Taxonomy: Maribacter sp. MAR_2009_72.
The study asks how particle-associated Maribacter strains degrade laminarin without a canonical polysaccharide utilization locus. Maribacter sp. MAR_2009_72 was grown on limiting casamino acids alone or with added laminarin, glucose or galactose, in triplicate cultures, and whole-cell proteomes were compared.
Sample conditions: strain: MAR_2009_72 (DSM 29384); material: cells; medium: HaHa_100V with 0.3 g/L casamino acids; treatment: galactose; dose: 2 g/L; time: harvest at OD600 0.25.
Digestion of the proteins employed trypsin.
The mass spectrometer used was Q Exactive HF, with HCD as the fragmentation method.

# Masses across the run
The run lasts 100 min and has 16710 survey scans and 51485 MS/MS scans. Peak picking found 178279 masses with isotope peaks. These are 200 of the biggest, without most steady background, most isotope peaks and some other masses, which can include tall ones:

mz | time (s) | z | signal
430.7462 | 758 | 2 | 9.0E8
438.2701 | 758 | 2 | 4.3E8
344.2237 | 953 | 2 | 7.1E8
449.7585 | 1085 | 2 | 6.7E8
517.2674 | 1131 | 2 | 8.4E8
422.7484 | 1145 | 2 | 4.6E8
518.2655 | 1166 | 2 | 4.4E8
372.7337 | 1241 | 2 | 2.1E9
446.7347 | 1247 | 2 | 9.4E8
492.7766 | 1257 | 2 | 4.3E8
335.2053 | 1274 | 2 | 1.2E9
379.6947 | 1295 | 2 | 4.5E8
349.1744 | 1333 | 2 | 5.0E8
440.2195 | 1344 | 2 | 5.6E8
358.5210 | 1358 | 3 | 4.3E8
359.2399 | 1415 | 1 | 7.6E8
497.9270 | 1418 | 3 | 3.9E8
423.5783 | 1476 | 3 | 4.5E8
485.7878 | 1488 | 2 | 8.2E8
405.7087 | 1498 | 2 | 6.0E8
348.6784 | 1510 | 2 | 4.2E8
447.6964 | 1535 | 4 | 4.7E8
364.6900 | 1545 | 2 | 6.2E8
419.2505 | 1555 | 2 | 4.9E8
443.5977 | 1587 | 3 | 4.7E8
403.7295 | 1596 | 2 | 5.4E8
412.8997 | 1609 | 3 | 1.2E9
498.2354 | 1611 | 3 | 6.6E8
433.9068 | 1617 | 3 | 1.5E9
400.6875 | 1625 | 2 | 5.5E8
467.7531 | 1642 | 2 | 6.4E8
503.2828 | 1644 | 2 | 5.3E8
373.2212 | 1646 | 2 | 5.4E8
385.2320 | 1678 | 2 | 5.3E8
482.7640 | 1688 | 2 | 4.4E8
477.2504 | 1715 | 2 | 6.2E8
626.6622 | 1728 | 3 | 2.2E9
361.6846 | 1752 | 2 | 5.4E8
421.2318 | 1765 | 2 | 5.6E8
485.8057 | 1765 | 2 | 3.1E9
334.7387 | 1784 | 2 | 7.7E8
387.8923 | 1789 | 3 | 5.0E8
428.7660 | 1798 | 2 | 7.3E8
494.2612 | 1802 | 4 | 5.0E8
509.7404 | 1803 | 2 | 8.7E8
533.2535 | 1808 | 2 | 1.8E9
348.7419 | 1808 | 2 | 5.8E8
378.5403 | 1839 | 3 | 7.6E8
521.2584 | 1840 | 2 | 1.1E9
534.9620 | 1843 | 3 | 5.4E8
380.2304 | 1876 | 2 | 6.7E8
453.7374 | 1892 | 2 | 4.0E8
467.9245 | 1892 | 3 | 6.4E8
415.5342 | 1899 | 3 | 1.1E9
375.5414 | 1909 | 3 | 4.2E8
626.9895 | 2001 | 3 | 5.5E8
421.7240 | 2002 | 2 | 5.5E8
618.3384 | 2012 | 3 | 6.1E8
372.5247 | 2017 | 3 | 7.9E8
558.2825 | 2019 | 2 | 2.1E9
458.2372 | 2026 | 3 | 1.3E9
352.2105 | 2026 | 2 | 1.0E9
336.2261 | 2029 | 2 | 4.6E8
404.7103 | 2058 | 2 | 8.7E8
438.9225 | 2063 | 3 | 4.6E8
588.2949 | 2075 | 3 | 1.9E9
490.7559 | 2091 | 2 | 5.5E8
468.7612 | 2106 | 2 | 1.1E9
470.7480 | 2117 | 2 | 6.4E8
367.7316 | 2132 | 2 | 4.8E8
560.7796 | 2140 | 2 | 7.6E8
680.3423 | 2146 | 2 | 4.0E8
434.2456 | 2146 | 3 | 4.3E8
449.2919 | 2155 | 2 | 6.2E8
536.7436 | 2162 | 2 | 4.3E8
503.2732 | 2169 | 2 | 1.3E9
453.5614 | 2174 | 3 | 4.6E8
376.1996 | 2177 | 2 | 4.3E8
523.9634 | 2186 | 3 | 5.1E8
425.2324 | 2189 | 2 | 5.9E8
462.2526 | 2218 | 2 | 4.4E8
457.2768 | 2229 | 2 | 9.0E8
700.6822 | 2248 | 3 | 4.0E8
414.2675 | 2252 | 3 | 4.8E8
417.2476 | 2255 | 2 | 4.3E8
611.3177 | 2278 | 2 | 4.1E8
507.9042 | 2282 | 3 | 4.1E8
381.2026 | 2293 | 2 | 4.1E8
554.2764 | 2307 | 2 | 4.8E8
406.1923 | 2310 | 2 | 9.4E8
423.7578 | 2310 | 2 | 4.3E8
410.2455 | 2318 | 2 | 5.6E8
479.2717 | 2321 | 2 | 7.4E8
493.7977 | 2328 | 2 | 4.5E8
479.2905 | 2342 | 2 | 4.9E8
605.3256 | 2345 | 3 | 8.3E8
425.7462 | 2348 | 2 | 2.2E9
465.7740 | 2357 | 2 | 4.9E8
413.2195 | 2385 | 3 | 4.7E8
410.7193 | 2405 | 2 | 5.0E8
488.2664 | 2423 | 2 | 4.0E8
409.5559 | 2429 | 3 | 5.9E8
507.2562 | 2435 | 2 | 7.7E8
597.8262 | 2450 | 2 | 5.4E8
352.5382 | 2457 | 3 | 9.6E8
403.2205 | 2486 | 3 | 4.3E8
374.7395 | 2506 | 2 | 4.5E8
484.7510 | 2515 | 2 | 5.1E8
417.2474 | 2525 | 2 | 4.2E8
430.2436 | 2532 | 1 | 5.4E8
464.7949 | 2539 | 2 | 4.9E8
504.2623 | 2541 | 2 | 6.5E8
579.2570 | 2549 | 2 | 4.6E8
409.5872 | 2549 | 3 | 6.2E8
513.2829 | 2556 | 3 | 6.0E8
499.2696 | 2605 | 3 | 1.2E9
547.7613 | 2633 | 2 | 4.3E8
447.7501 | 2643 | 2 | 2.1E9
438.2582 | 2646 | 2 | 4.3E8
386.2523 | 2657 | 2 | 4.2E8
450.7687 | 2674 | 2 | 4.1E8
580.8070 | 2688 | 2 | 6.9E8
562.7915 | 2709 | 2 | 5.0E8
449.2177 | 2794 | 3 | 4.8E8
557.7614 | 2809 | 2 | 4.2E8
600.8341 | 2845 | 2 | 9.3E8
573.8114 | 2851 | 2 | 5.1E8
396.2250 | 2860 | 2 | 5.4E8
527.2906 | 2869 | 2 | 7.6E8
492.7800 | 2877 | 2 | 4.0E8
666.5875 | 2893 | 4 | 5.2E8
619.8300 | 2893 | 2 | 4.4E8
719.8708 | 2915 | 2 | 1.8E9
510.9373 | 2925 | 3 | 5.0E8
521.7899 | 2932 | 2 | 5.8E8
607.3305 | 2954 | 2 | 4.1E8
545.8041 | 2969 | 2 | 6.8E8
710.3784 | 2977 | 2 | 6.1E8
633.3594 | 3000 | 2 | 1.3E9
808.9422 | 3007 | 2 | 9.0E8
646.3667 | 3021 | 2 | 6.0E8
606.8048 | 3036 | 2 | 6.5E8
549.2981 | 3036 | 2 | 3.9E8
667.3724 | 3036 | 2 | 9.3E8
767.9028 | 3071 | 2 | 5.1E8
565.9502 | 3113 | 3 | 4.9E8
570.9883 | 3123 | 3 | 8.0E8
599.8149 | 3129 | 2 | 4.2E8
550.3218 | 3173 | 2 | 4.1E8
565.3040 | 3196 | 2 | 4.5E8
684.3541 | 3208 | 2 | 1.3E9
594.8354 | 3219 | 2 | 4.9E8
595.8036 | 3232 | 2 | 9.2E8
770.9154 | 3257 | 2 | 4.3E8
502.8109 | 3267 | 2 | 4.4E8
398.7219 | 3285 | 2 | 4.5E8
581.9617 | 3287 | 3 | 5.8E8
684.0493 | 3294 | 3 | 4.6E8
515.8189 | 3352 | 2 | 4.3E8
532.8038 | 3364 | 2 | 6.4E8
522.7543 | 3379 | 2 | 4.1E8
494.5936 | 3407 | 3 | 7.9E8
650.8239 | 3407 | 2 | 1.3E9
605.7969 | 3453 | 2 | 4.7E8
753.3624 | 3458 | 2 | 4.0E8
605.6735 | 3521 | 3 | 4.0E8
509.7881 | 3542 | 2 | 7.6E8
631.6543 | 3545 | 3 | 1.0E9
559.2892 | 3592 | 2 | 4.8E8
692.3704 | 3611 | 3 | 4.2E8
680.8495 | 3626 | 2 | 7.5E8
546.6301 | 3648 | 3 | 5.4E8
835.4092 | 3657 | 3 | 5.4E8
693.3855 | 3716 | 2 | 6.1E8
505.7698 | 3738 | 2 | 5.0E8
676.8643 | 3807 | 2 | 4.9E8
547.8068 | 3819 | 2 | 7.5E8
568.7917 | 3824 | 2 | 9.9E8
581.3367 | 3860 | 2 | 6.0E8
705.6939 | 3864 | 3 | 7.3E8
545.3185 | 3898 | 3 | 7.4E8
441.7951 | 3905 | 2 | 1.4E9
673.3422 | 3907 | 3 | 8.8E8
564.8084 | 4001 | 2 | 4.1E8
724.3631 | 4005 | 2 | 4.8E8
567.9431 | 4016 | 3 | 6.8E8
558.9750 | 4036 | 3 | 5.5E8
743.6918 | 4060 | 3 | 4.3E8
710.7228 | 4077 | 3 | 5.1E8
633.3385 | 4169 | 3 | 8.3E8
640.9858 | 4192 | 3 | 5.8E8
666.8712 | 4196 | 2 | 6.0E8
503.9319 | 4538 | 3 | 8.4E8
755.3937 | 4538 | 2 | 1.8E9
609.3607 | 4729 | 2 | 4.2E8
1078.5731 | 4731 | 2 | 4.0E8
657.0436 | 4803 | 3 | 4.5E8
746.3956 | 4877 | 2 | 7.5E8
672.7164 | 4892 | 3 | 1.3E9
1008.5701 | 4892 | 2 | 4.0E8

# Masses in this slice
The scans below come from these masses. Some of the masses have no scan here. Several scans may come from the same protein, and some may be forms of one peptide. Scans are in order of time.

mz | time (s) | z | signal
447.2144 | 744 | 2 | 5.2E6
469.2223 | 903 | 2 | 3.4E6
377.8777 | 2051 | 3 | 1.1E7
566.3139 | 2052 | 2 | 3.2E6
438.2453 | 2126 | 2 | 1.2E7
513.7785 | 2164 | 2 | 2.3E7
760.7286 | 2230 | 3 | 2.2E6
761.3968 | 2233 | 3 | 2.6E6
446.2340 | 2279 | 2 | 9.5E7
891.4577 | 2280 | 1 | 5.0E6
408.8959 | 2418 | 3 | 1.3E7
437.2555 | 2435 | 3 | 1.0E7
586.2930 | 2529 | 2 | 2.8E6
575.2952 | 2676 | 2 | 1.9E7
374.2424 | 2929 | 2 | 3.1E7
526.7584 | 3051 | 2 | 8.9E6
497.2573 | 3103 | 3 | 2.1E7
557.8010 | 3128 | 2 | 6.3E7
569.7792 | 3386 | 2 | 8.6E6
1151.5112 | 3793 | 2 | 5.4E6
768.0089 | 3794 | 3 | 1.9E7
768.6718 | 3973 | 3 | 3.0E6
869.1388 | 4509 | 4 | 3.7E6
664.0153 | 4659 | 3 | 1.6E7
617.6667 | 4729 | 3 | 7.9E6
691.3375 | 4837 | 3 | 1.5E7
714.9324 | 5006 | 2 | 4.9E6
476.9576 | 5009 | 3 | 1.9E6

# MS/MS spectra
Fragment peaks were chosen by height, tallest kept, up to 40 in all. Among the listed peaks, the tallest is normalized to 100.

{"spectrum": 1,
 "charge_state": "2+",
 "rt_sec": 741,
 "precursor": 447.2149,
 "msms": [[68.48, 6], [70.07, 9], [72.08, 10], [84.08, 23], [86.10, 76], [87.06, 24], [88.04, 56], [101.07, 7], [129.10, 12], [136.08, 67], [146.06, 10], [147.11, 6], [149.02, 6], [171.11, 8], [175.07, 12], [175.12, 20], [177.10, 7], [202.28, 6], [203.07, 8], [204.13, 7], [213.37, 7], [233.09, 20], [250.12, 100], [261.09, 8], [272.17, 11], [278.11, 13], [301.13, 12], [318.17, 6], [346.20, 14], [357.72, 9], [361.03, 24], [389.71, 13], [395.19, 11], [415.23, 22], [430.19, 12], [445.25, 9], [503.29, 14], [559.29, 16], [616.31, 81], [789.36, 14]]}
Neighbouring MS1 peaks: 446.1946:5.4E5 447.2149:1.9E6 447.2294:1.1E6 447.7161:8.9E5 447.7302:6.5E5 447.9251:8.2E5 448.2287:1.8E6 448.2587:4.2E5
Proposed sequence: NYGNGNVR
Certainty: 80%
Other contenders: something unlisted 20%
Peak assignments: a2 = 250.12, y6 = 616.31, immonium Y = 136.08, a1 = 87.06, y1 = 175.12, y5 = 559.29, b2 = 278.11, immonium V = 72.08, y4 = 445.25, b2-NH3 = 261.09

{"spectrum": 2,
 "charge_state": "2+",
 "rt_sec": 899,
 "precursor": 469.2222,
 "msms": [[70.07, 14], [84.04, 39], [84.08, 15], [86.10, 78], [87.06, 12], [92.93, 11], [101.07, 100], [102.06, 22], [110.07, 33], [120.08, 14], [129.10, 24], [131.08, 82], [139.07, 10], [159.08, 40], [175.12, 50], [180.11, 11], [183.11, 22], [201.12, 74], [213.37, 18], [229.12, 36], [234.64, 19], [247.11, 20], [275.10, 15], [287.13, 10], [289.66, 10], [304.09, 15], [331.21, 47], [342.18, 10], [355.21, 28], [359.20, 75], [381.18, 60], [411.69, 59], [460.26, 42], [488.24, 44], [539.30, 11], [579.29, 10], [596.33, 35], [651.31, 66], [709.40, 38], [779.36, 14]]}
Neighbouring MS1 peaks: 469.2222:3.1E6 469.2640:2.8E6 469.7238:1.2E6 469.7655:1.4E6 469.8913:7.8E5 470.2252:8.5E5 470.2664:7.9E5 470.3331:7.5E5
Proposed sequence: SAQYEPSR
Certainty: 99%
Other contenders: none found
Peak assignments: immonium Q = 101.07, a2 = 131.08, y3 = 359.20, y5 = 651.31, y6-H2O^2+ = 381.18, y1 = 175.12, y4 = 488.24, b2 = 159.08, immonium E-H2O = 84.04, immonium E = 102.06, immonium P = 70.07, y6 = 779.36, b3 = 287.13

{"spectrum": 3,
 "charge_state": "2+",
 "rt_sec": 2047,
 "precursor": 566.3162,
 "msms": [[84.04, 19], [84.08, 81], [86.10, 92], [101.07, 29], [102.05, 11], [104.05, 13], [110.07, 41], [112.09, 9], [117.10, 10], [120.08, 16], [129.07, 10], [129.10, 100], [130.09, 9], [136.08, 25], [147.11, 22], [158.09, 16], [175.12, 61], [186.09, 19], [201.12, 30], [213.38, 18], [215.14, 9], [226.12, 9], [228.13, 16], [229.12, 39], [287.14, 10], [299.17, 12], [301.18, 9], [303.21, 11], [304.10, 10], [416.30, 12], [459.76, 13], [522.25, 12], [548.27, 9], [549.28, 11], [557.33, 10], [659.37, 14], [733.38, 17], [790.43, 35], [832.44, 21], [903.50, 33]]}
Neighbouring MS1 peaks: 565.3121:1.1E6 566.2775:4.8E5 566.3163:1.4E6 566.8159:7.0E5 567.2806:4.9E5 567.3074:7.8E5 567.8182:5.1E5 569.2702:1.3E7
Proposed sequence: VEIMQDLRK
Certainty: 99%
Other contenders: none found
Peak assignments: y1-H2O = 129.10, immonium L/I = 86.10, immonium K-NH3 = 84.08, b2 = 229.12, y6 = 790.43, y7 = 903.50, a2 = 201.12, immonium Q = 101.07, y1 = 147.11, immonium E-H2O = 84.04, y5 = 659.37, immonium M = 104.05, y3 = 416.30, y2 = 303.21, immonium E = 102.05, immonium R-NH3 = 112.09, y1-NH3 = 130.09

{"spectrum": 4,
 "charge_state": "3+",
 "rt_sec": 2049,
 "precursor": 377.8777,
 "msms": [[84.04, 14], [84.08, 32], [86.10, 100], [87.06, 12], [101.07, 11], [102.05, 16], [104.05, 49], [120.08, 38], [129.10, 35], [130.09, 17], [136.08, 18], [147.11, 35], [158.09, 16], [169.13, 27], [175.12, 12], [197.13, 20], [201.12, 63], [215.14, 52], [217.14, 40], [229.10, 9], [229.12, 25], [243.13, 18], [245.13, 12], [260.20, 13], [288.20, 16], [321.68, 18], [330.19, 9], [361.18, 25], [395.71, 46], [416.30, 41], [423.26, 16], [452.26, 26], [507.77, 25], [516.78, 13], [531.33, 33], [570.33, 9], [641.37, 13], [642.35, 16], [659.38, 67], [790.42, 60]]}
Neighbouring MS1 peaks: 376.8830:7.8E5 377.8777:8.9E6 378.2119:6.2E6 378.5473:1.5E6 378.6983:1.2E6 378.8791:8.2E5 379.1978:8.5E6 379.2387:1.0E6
The same neutral mass as scan 3, at another charge and at about the same time. Shared peaks include that scan's b2, y1, y3, y5 and y6.
Proposed sequence: VEIMQDLRK
Certainty: 99%
Other contenders: none found
Peak assignments: immonium L/I = 86.10, y5 = 659.38, a2 = 201.12, y6 = 790.42, EI-CO internal = 215.14, immonium M = 104.05, y6^2+ = 395.71, y3 = 416.30, IM-CO internal = 217.14, y1 = 147.11, y1-H2O = 129.10, y4 = 531.33, immonium K-NH3 = 84.08, y7^2+ = 452.26, y8-H2O^2+ = 507.77, b2 = 229.12, y5-NH3^2+ = 321.68, EI internal = 243.13, y1-NH3 = 130.09, y5-NH3 = 642.35, immonium E = 102.05, immonium E-H2O = 84.04, y8^2+ = 516.78, y5-H2O = 641.37, IM internal = 245.13, immonium Q = 101.07, y5^2+ = 330.19

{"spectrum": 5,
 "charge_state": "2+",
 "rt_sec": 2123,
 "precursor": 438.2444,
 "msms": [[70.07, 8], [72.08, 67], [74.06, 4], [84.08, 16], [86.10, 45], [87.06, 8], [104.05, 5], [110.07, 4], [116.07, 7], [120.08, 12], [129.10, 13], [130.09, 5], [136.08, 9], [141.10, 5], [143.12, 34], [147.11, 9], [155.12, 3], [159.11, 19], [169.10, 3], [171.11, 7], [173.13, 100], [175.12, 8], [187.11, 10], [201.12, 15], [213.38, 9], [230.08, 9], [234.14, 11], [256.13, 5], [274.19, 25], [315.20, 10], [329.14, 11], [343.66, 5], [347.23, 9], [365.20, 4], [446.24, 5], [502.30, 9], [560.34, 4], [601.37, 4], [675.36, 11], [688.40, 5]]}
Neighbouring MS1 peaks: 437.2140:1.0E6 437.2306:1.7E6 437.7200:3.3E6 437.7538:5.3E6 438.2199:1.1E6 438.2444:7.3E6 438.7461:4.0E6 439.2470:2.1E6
Proposed sequence: SLDNVLSK
Certainty: 80%
Other contenders: something unlisted 20%
Peak assignments: a2 = 173.13, immonium V = 72.08, immonium L/I = 86.10, immonium K-NH3 = 84.08, b2 = 201.12, y1-H2O = 129.10, y2 = 234.14, y6 = 675.36, DNV internal = 329.14, y1 = 147.11, y3 = 347.23, DN internal = 230.08, immonium N = 87.06, y1-NH3 = 130.09, y5 = 560.34

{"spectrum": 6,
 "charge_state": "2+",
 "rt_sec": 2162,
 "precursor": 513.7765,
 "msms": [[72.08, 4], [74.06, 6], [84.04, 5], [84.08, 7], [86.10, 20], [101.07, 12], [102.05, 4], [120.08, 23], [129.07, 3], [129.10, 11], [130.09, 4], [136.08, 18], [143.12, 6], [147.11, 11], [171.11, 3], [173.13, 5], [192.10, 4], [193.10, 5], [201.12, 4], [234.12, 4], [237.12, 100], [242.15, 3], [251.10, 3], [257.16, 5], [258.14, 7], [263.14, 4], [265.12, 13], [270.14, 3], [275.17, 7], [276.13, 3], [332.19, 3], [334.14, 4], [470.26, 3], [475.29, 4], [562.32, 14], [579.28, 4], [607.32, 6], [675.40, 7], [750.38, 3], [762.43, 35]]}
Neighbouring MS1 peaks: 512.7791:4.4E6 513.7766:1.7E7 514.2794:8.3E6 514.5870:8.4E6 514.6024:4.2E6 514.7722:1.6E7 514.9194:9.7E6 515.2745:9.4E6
Proposed sequence: TYSLSSLQK
Certainty: 99%
Other contenders: none found
Peak assignments: a2 = 237.12, y7 = 762.43, immonium L/I = 86.10, immonium Y = 136.08, y5 = 562.32, b2 = 265.12, immonium Q = 101.07, y1 = 147.11, y1-H2O = 129.10, y2-NH3 = 258.14, y6 = 675.40, y2 = 275.17, immonium K-NH3 = 84.08, a1 = 74.06, immonium Q-NH3 = 84.04, y2-H2O = 257.16, SL-CO internal = 173.13, y1-NH3 = 130.09, SL internal = 201.12, b3-H2O = 334.14, y4 = 475.29, LQ internal = 242.15, YS internal = 251.10

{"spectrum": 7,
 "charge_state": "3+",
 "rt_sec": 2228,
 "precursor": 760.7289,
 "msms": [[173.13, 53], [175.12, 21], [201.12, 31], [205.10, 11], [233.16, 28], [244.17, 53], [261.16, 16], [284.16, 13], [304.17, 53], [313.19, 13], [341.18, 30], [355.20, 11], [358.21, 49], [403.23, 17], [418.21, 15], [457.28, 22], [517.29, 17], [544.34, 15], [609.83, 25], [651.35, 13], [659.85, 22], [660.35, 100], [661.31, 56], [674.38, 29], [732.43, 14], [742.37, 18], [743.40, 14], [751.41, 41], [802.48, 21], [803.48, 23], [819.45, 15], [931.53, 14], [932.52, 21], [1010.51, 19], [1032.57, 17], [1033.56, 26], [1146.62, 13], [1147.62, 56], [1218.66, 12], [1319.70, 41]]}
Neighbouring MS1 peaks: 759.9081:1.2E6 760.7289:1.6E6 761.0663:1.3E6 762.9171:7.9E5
Proposed sequence: IFATDTQEQVTQVSSTPTAKK
Certainty: 90%
Other contenders: none found
Peak assignments: y11 = 1147.62, y7-NH3^2+ = 358.21, a2 = 233.16, y19^2+ = 1010.51, b2 = 261.16, y5 = 544.34, y8 = 819.45, y7 = 732.43, y14-H2O^2+ = 743.40

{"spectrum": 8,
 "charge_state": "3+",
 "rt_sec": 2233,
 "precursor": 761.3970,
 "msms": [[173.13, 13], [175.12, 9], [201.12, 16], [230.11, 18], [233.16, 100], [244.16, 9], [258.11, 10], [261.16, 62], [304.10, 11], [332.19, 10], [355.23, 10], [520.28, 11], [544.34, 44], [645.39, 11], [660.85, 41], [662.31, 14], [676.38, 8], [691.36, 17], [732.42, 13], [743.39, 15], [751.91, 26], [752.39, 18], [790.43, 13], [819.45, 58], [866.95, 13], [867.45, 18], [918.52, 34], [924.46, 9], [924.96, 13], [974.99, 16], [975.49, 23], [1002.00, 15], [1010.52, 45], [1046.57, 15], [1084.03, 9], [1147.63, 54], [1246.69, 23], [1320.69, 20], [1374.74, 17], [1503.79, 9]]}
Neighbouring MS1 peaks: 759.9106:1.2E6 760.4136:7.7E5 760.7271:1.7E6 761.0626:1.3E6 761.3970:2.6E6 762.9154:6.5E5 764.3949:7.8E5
Proposed sequence: IFATDTQEQVTQVSSTPTAKK at M+2
Certainty: 99%
Other contenders: none found
Peak assignments: a2 = 233.16, b2 = 261.16, y8 = 819.45, y11 = 1147.63, y19^2+ = 1010.52, y5 = 544.34, y9 = 918.52, y12 = 1246.69, y18^2+ iso1 = 975.49, y16^2+ iso1 = 867.45, TQ internal = 230.11, y14^2+ = 752.39, y13 = 1374.74, y18^2+ = 974.99, VT internal = 201.12, y19-NH3^2+ = 1002.00, y14-H2O^2+ = 743.39, y10 = 1046.57, y7 = 732.42, y17^2+ iso1 = 924.96, VT-CO internal = 173.13, y16^2+ = 866.95, y6 = 645.39, b3 = 332.19, QE internal = 258.11, y20^2+ = 1084.03, y17^2+ = 924.46, y14 = 1503.79

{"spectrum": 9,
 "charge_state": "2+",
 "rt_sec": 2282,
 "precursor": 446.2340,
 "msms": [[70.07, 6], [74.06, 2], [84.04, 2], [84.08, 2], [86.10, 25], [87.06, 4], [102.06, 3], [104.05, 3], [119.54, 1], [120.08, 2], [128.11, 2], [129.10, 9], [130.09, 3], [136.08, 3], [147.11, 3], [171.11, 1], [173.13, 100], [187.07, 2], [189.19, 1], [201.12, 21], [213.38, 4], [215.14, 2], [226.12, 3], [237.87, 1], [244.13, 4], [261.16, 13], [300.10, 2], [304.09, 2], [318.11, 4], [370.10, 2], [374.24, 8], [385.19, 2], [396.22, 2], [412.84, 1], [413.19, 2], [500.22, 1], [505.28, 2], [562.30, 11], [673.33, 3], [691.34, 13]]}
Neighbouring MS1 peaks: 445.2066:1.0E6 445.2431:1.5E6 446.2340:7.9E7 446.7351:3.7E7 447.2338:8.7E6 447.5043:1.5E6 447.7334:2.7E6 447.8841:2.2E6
Proposed sequence: SLEGMLNK
Certainty: 98%
Other contenders: none found
Peak assignments: a2 = 173.13, immonium L/I = 86.10, b2 = 201.12, y2 = 261.16, y6 = 691.34, y5 = 562.30, y1-H2O = 129.10, y3 = 374.24, immonium N = 87.06, EGM internal = 318.11, y2-NH3 = 244.13, immonium E = 102.06, y1 = 147.11, y6-H2O = 673.33, immonium M = 104.05, y1-NH3 = 130.09, EGM-H2O internal = 300.10, immonium K-NH3 = 84.08, EG internal = 187.07, y4 = 505.28, immonium E-H2O = 84.04, b5-H2O = 500.22

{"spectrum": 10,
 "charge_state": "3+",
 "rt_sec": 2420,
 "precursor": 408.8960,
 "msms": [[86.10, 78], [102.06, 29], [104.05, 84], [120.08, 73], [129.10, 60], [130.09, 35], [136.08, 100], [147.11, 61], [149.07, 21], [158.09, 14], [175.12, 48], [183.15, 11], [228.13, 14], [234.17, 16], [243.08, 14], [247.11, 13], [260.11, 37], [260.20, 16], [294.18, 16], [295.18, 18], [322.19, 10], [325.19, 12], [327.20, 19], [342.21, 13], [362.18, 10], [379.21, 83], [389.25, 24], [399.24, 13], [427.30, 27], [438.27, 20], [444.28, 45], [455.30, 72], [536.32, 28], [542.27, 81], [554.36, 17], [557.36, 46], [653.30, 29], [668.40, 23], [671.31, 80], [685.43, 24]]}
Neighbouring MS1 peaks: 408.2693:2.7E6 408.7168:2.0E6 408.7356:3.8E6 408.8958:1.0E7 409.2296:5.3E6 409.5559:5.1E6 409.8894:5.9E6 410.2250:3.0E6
Proposed sequence: KVNLVEYGFR
Certainty: 99%
Other contenders: none found
Peak assignments: immonium Y = 136.08, y3 = 379.21, y4 = 542.27, y5 = 671.31, immonium L/I = 86.10, immonium F = 120.08, b4 = 455.30, y1 = 175.12, immonium E = 102.06, y5-H2O = 653.30, a4 = 427.30, b4-NH3 = 438.27, VNL internal = 327.20, b5 = 554.36, y1-NH3 = 158.09, NL internal = 228.13, b3 = 342.21, b3-NH3 = 325.19, y2 = 322.19, y3-NH3 = 362.18

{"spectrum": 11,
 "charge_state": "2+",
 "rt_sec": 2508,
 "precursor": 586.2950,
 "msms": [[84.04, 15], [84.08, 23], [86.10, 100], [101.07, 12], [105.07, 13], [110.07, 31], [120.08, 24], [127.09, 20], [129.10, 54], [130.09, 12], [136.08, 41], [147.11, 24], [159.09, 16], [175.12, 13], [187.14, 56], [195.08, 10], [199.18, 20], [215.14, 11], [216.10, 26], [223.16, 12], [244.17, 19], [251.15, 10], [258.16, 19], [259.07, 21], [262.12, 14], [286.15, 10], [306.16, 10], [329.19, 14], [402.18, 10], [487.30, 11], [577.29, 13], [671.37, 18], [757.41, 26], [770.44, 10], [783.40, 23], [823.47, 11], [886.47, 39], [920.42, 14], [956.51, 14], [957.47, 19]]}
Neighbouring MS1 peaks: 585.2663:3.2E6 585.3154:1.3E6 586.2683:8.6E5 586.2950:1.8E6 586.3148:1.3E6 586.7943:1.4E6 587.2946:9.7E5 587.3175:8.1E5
Proposed sequence: QM(+15.99)LPQFTYK
Certainty: 90%
Other contenders: none found
Peak assignments: immonium L/I = 86.10, y1-H2O = 129.10, immonium Y = 136.08, immonium F = 120.08, y1 = 147.11, y6 = 783.40, immonium K-NH3 = 84.08, b2-NH3 = 259.07, immonium Q-NH3 = 84.04, precursor-H2O^2+ = 577.29, a1 = 101.07, y1-NH3 = 130.09

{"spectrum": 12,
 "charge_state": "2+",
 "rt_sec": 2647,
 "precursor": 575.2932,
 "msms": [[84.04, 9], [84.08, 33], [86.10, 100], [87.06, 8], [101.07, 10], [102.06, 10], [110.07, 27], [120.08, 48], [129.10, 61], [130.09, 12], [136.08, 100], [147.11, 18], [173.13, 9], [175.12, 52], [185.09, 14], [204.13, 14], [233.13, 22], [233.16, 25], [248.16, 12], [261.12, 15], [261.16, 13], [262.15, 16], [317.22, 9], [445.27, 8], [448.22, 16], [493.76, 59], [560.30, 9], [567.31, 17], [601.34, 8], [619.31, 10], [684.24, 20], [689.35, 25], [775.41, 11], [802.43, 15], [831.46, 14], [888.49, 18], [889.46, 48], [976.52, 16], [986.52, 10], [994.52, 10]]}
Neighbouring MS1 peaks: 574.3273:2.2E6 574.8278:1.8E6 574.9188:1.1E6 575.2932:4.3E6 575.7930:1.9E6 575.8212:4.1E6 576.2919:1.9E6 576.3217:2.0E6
Proposed sequence: YPSIEDQLGK
Certainty: 99%
Other contenders: none found
Peak assignments: immonium Y = 136.08, immonium L/I = 86.10, y1-H2O = 129.10, y9^2+ = 493.76, y8 = 889.46, immonium K-NH3 = 84.08, y6 = 689.35, a2 = 233.13, y1 = 147.11, y7 = 802.43, b2 = 261.12, y2 = 204.13, PS internal = 185.09, y1-NH3 = 130.09, y9 = 986.52, immonium Q = 101.07, immonium E = 102.06, y3 = 317.22, immonium E-H2O = 84.04, y5 = 560.30, y4 = 445.27

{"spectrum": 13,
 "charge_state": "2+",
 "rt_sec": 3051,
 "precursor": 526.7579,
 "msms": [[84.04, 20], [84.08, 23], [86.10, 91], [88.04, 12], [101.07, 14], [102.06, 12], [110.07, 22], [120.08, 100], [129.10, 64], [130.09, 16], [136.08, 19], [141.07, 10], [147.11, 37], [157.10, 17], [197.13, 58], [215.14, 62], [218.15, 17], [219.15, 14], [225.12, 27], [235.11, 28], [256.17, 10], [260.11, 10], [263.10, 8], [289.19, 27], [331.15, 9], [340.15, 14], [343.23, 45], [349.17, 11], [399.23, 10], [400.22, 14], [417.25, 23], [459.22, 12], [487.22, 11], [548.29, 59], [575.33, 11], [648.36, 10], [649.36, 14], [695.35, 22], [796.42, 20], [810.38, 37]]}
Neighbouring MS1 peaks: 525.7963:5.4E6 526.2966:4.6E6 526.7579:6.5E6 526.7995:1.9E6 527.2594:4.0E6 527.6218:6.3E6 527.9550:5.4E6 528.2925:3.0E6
Proposed sequence: ELDFMQAAK
Certainty: 99%
Other contenders: none found
Peak assignments: immonium F = 120.08, immonium L/I = 86.10, y1-H2O = 129.10, a2 = 215.14, y5 = 548.29, y1 = 147.11, y7 = 810.38, DF-CO internal = 235.11, y3 = 289.19, b2-H2O = 225.12, immonium K-NH3 = 84.08, y4 = 417.25, y6 = 695.35, immonium E-H2O = 84.04, y2 = 218.15, y1-NH3 = 130.09, b3-H2O = 340.15, immonium Q = 101.07, y4-NH3 = 400.22, immonium D = 88.04, a1 = 102.06, b4-H2O = 487.22, y4-H2O = 399.23, MQ internal = 260.11, MQA internal = 331.15, DF internal = 263.10

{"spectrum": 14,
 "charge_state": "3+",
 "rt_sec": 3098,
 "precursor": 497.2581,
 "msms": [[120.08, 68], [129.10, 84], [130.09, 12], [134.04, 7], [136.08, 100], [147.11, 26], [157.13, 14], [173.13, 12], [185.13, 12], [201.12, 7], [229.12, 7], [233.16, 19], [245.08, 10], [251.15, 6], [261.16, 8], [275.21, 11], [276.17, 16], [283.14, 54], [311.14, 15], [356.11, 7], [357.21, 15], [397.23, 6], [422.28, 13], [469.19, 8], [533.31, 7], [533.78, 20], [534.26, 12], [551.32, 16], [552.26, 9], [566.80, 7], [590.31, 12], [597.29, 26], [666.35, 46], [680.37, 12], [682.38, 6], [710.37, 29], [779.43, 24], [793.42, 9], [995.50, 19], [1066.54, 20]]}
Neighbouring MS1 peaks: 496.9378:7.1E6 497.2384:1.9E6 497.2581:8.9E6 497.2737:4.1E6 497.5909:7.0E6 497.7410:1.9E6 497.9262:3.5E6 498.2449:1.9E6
Proposed sequence: YFIASDIKEFEK
Certainty: 99%
Other contenders: none found
Peak assignments: immonium Y = 136.08, y1-H2O = 129.10, immonium F = 120.08, a2 = 283.14, y1 = 147.11, y9^2+ = 533.78, y9 = 1066.54, y8 = 995.50, FI-CO internal = 233.16, b2 = 311.14, DIK internal = 357.21, IA-CO internal = 157.13, y5 = 680.37, y10^2+ = 590.31, IA internal = 185.13, y1-NH3 = 130.09, FI internal = 261.16, DI-CO internal = 201.12, DI internal = 229.12, y6^2+ = 397.23

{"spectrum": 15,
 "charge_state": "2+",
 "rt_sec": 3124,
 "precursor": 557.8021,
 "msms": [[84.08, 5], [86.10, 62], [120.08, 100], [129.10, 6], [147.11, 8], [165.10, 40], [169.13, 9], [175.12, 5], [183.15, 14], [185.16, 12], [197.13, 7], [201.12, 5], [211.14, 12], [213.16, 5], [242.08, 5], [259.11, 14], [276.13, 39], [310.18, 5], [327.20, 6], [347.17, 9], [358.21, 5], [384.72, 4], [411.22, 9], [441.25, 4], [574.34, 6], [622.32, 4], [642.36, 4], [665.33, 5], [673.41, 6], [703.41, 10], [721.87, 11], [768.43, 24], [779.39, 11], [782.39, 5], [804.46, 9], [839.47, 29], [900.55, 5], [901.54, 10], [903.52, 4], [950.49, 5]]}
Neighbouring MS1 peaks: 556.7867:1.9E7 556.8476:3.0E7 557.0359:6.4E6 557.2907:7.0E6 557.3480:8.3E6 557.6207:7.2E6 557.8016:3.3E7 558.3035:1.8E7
Proposed sequence: FQAPIFTYK
Certainty: 99%
Other contenders: none found
Peak assignments: immonium F = 120.08, immonium L/I = 86.10, b2 = 276.13, y7 = 839.47, y6 = 768.43, PI-CO internal = 183.15, b2-NH3 = 259.11, PI internal = 211.14, y3 = 411.22, b3 = 347.17, y1 = 147.11, y1-H2O = 129.10, y2 = 310.18, PIF internal = 358.21, immonium K-NH3 = 84.08, PIFTY internal = 622.32, y6^2+ = 384.72

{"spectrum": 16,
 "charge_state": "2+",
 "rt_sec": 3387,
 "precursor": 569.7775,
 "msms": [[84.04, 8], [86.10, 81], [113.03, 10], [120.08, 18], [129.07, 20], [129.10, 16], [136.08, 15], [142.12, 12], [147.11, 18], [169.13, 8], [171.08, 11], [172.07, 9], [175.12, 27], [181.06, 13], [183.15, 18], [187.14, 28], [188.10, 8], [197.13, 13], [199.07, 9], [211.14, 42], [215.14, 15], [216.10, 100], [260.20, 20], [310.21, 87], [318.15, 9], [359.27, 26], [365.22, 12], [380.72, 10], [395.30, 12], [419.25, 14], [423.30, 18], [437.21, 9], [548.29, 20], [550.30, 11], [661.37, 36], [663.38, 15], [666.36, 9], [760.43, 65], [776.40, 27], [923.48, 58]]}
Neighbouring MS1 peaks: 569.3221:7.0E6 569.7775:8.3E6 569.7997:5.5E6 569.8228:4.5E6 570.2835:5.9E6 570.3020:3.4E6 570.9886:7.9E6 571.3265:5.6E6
Proposed sequence: TNFDLEMIR
Certainty: 90%
Other contenders: none found
Peak assignments: b2 = 216.10, immonium L/I = 86.10, y5 = 661.37, y6 = 776.40, y1 = 175.12, y4 = 548.29, immonium F = 120.08, y3 = 419.25, b2-NH3 = 199.07, a2 = 188.10, immonium E-H2O = 84.04

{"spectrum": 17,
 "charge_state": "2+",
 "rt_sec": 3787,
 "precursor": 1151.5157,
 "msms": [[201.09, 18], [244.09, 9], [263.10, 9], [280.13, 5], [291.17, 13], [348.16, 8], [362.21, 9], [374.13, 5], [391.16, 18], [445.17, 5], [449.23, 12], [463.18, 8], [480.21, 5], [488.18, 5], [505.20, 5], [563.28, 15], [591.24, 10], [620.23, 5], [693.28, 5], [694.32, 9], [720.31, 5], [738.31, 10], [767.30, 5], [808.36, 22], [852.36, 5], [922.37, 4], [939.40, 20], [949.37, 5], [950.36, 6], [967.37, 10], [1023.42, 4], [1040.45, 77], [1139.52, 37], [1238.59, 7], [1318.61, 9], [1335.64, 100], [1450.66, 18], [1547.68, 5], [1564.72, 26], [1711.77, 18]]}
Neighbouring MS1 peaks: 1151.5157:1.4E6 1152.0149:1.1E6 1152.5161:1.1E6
Proposed sequence: AEFDQFNDPVVTMNMNSAGSK
Certainty: 90%
Other contenders: none found
Peak assignments: y13 = 1335.64, y10 = 1040.45, y11 = 1139.52, y15 = 1564.72, y8 = 808.36, y9 = 939.40, FDQ internal = 391.16, y14 = 1450.66, b2 = 201.09, y16 = 1711.77, y6 = 563.28, y3 = 291.17, y5 = 449.23, b6 = 738.31, b5 = 591.24, b8 = 967.37, y7 = 694.32, y4 = 362.21, DQ internal = 244.09, y13-NH3 = 1318.61, FD internal = 263.10, b4 = 463.18, b3 = 348.16, y12 = 1238.59, b8-NH3 = 950.36, b6-H2O = 720.31, b7 = 852.36, y15-NH3 = 1547.68, DQFN internal = 505.20, b4-H2O = 445.17, b8-H2O = 949.37, y9-NH3 = 922.37, y10-NH3 = 1023.42

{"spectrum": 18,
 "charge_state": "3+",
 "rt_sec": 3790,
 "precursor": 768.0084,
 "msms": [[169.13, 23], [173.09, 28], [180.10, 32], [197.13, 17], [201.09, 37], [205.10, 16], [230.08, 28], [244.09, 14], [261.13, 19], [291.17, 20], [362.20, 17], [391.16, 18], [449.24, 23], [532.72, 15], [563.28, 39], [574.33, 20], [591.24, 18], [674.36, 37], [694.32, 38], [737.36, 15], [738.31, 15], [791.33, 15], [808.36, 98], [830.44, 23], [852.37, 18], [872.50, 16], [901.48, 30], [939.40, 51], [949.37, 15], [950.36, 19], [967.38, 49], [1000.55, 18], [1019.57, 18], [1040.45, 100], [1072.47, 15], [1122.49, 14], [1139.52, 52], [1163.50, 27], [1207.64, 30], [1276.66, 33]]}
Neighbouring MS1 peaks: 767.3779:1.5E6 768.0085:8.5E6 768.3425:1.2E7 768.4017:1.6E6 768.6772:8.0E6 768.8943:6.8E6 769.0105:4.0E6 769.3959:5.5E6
The same neutral mass as scan 17, in a different charge state and at about the same time. Recurring here: scan 17's y4, y5, y6, y7, y8, y9, y10 and y11.
Proposed sequence: AEFDQFNDPVVTMNMNSAGSK
Certainty: 99%
Other contenders: none found
Peak assignments: y10 = 1040.45, y8 = 808.36, y11 = 1139.52, y9 = 939.40, b8 = 967.38, y6 = 563.28, y7 = 694.32, b2 = 201.09, a2 = 173.09, ND internal = 230.08, b10 = 1163.50, PV-CO internal = 169.13, y5 = 449.24, y3 = 291.17, b8-NH3 = 950.36, FDQ internal = 391.16, b5 = 591.24, y4 = 362.20, PV internal = 197.13, b8-H2O = 949.37, y8-NH3 = 791.33, b6 = 738.31, y11-NH3 = 1122.49, DQ internal = 244.09

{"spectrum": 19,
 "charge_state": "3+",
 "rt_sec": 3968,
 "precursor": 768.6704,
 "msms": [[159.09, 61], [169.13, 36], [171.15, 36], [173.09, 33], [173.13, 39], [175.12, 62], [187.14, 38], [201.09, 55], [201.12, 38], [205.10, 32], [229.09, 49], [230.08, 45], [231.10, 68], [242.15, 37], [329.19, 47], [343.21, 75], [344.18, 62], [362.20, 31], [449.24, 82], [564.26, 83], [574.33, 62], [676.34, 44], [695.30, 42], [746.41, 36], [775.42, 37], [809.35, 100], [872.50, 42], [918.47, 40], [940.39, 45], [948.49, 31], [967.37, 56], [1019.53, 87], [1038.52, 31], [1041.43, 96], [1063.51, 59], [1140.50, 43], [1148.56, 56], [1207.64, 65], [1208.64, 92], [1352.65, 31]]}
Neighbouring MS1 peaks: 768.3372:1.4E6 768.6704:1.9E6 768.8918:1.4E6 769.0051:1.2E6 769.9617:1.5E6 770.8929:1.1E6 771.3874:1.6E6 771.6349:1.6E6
Proposed sequence: AEFDQFNDPVVTMNMN(+0.98)SAGSK at M+1
Certainty: 65%
Other contenders: something unlisted 35%
Peak assignments: y8 = 809.35, y10 = 1041.43, y6 = 564.26, y5 = 449.24, b8 = 967.37, b2 = 201.09, y9 = 940.39, y11 = 1140.50, y7 = 695.30, a2 = 173.09, y4 = 362.20

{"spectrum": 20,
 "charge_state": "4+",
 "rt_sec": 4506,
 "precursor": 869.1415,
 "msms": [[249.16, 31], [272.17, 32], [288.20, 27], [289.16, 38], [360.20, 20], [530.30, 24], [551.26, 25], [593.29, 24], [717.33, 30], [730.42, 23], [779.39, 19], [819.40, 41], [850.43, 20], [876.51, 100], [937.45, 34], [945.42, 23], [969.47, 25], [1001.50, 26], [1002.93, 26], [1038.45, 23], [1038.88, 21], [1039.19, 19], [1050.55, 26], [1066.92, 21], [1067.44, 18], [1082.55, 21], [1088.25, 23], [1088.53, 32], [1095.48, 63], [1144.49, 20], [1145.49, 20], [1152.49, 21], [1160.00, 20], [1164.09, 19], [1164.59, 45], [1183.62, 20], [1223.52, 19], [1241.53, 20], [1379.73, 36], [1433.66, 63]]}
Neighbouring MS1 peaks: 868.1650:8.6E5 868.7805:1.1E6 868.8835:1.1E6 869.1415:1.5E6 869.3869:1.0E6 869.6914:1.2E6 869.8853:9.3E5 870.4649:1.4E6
Proposed sequence: VLMTLDESTYEGGAN(+0.98)GDFHPIAWYHDFDGGR at M+2
Certainty: 90%
Other contenders: none found
Peak assignments: y20^2+ = 1095.48, y12 = 1433.66, y3 = 289.16, y12^2+ = 717.33, y17^2+ = 1002.93, y5 = 551.26, y16^2+ = 945.42, y18^2+ = 1038.45, y9 = 1152.49, y21^2+ = 1160.00, y22^2+ = 1241.53, y10 = 1223.52

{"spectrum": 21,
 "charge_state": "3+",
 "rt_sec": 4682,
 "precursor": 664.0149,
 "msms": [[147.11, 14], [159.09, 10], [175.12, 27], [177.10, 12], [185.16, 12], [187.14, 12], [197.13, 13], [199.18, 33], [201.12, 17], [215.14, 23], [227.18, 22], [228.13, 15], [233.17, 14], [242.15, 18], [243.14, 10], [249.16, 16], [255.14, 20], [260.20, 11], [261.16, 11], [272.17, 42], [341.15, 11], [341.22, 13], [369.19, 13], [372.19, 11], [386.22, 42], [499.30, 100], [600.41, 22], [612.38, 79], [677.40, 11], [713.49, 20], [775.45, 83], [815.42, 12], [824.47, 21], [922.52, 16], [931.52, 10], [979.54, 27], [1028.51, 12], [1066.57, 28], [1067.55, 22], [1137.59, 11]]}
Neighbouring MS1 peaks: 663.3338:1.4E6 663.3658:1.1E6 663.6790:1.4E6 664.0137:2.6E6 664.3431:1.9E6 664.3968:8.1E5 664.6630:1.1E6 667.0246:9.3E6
Proposed sequence: no peptide assigned

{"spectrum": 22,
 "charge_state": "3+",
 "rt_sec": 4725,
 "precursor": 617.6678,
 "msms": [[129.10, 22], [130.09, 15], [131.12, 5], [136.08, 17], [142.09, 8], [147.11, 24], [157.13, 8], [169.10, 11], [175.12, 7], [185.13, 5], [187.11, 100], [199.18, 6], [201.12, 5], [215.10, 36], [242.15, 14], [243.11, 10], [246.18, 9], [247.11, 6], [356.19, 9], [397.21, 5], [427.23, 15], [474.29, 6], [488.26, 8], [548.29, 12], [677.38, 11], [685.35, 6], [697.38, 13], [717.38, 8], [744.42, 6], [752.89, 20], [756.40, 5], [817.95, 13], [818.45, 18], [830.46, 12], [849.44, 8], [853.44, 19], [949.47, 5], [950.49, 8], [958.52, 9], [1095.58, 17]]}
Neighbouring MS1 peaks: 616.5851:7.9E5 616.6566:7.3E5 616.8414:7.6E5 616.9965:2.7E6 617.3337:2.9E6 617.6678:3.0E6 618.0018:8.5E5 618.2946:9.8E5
Proposed sequence: DVLQNAIHQIQDDLVK at M+2
Certainty: 99%
Other contenders: none found
Peak assignments: a2 = 187.11, b2 = 215.10, y1 = 147.11, y1-H2O = 129.10, y13-NH3^2+ = 752.89, y14^2+ iso1 = 818.45, y9 = 1095.58, y1-NH3 = 130.09, LQNA internal = 427.23, LQ internal = 242.15, y14^2+ = 817.95, y12^2+ = 697.38, y9^2+ = 548.29, y7 = 830.46, QN internal = 243.11, y8 = 958.52, LQN internal = 356.19, y2 = 246.18, AI-CO internal = 157.13, y6 = 717.38, y4 = 474.29, AI internal = 185.13

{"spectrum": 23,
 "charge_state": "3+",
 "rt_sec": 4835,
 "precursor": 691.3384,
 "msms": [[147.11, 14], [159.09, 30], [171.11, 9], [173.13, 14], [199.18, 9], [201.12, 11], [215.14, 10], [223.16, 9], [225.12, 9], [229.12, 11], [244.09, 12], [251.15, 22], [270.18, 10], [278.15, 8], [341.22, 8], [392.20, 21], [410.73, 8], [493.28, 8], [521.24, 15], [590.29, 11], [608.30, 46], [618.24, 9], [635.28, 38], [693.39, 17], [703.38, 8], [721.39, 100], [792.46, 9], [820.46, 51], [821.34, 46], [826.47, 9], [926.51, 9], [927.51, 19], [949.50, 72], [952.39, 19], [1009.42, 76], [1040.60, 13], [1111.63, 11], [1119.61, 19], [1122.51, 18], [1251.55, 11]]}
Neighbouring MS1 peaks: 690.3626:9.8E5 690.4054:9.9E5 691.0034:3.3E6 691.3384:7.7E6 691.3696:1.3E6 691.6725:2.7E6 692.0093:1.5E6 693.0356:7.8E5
Proposed sequence: HLLEDLVELGMWNENMK at M+1
Certainty: 99%
Other contenders: none found
Peak assignments: b6 = 721.39, y8 = 1009.42, b8 = 949.50, b7 = 820.46, b5 = 608.30, y5 = 635.28, immonium W = 159.09, b2 = 251.15, y3 = 392.20, b10 = 1119.61, y7 = 952.39, y9 = 1122.51, a6 = 693.39, y4 = 521.24, y1 = 147.11, NE internal = 244.09, DL internal = 229.12, y10 = 1251.55, DL-CO internal = 201.12, b5-H2O = 590.29, a2 = 223.16, a7 = 792.46, LG internal = 171.11, y2 = 278.15, b6-H2O = 703.38, b4 = 493.28, b7^2+ = 410.73

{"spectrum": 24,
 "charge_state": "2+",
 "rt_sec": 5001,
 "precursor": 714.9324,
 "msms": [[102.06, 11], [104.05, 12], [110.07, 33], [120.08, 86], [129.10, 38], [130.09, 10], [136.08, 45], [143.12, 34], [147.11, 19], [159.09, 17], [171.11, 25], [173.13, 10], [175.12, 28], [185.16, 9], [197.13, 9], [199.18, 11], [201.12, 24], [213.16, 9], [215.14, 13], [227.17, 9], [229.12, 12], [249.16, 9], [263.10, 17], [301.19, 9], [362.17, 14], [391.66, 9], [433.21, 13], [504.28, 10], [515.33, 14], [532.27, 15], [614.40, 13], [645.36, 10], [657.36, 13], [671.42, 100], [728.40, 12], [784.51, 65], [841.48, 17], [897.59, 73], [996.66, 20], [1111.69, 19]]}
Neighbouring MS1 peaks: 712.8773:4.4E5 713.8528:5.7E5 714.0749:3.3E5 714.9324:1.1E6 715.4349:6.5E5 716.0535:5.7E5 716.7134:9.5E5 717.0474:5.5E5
Proposed sequence: GIFDVLIGVNLLR
Certainty: 99%
Other contenders: none found
Peak assignments: y6 = 671.42, immonium F = 120.08, y8 = 897.59, y7 = 784.51, a2 = 143.12, y1 = 175.12, b2 = 171.11, y9 = 996.66, y10 = 1111.69, FD internal = 263.10, b5 = 532.27, y4 = 515.33, FDV internal = 362.17, y5 = 614.40, b4 = 433.21, LI-CO internal = 199.18, a5 = 504.28, b6 = 645.36, VL-CO internal = 185.16, VL internal = 213.16, LI internal = 227.17

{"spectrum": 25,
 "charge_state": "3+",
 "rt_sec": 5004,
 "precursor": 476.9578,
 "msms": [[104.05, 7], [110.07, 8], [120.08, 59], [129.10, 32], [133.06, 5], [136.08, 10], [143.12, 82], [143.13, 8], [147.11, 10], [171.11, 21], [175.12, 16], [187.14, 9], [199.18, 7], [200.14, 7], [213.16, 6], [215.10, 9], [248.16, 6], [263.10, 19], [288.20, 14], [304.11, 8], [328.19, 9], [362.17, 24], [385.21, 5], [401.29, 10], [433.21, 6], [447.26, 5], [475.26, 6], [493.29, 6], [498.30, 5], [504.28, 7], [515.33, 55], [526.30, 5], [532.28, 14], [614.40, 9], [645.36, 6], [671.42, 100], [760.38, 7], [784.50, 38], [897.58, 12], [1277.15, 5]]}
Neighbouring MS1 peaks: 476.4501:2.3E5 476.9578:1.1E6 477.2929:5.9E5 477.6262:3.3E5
Same neutral mass as scan 24, in a different charge state and at about the same time. The peaks in common include that scan's b5, b6, y1, y4, y5, y6, y7 and y8.
Proposed sequence: GIFDVLIGVNLLR
Certainty: 99%
Other contenders: none found
Peak assignments: y6 = 671.42, a2 = 143.12, immonium F = 120.08, y4 = 515.33, y7 = 784.50, FDV internal = 362.17, b2 = 171.11, FD internal = 263.10, y1 = 175.12, y2 = 288.20, b5 = 532.28, y8 = 897.58, y3 = 401.29, DV internal = 215.10, DVL internal = 328.19, y5 = 614.40, a5 = 504.28, b4 = 433.21, IFDV internal = 475.26, b6 = 645.36, VL internal = 213.16, y4-NH3 = 498.30

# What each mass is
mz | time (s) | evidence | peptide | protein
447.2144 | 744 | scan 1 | NYGNGNVR (uncertain) | -
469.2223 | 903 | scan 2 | SAQYEPSR | -
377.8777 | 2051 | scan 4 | VEIMQDLRK | uvrB
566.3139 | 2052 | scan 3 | VEIMQDLRK | uvrB
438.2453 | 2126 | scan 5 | SLDNVLSK (uncertain) | uvrB, if the peptide is right
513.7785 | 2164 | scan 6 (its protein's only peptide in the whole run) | TYSLSSLQK | MerR family transcriptional regulator (A0A223VB28) (rests on one peptide)
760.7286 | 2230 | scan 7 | IFATDTQEQVTQVSSTPTAKK | -
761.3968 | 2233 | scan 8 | IFATDTQEQVTQVSSTPTAKK at M+2 | -
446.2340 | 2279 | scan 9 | SLEGMLNK | -
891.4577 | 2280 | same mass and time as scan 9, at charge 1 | SLEGMLNK | -
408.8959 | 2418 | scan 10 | KVNLVEYGFR | uvrB
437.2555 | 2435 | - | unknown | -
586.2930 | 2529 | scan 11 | QM(+15.99)LPQFTYK | -
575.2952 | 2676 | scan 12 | YPSIEDQLGK | -
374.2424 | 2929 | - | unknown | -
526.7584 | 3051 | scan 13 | ELDFMQAAK | uvrB
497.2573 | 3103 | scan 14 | YFIASDIKEFEK | -
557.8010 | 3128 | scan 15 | FQAPIFTYK | -
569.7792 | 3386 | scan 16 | TNFDLEMIR | uvrB
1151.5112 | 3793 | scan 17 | AEFDQFNDPVVTMNMNSAGSK | -
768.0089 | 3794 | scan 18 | AEFDQFNDPVVTMNMNSAGSK | -
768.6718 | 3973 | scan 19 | AEFDQFNDPVVTMNMN(+0.98)SAGSK at M+1 (uncertain) | -
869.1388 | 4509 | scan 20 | VLMTLDESTYEGGAN(+0.98)GDFHPIAWYHDFDGGR at M+2 | -
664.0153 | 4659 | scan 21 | unknown | -
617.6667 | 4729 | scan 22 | DVLQNAIHQIQDDLVK at M+2 | a variant or close relative of uvrB
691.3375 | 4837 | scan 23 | HLLEDLVELGMWNENMK at M+1 | -
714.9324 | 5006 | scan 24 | GIFDVLIGVNLLR | uvrB
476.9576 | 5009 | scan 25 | GIFDVLIGVNLLR | uvrB

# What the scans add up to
- Scans 3, 4, 10, 13, 16, 22, 24 and 25: 6 peptides of UvrABC system protein B (uvrB, A0A1H4PFK4, Maribacter dokdonensis) or of its close relatives. Scan 5 may belong here too.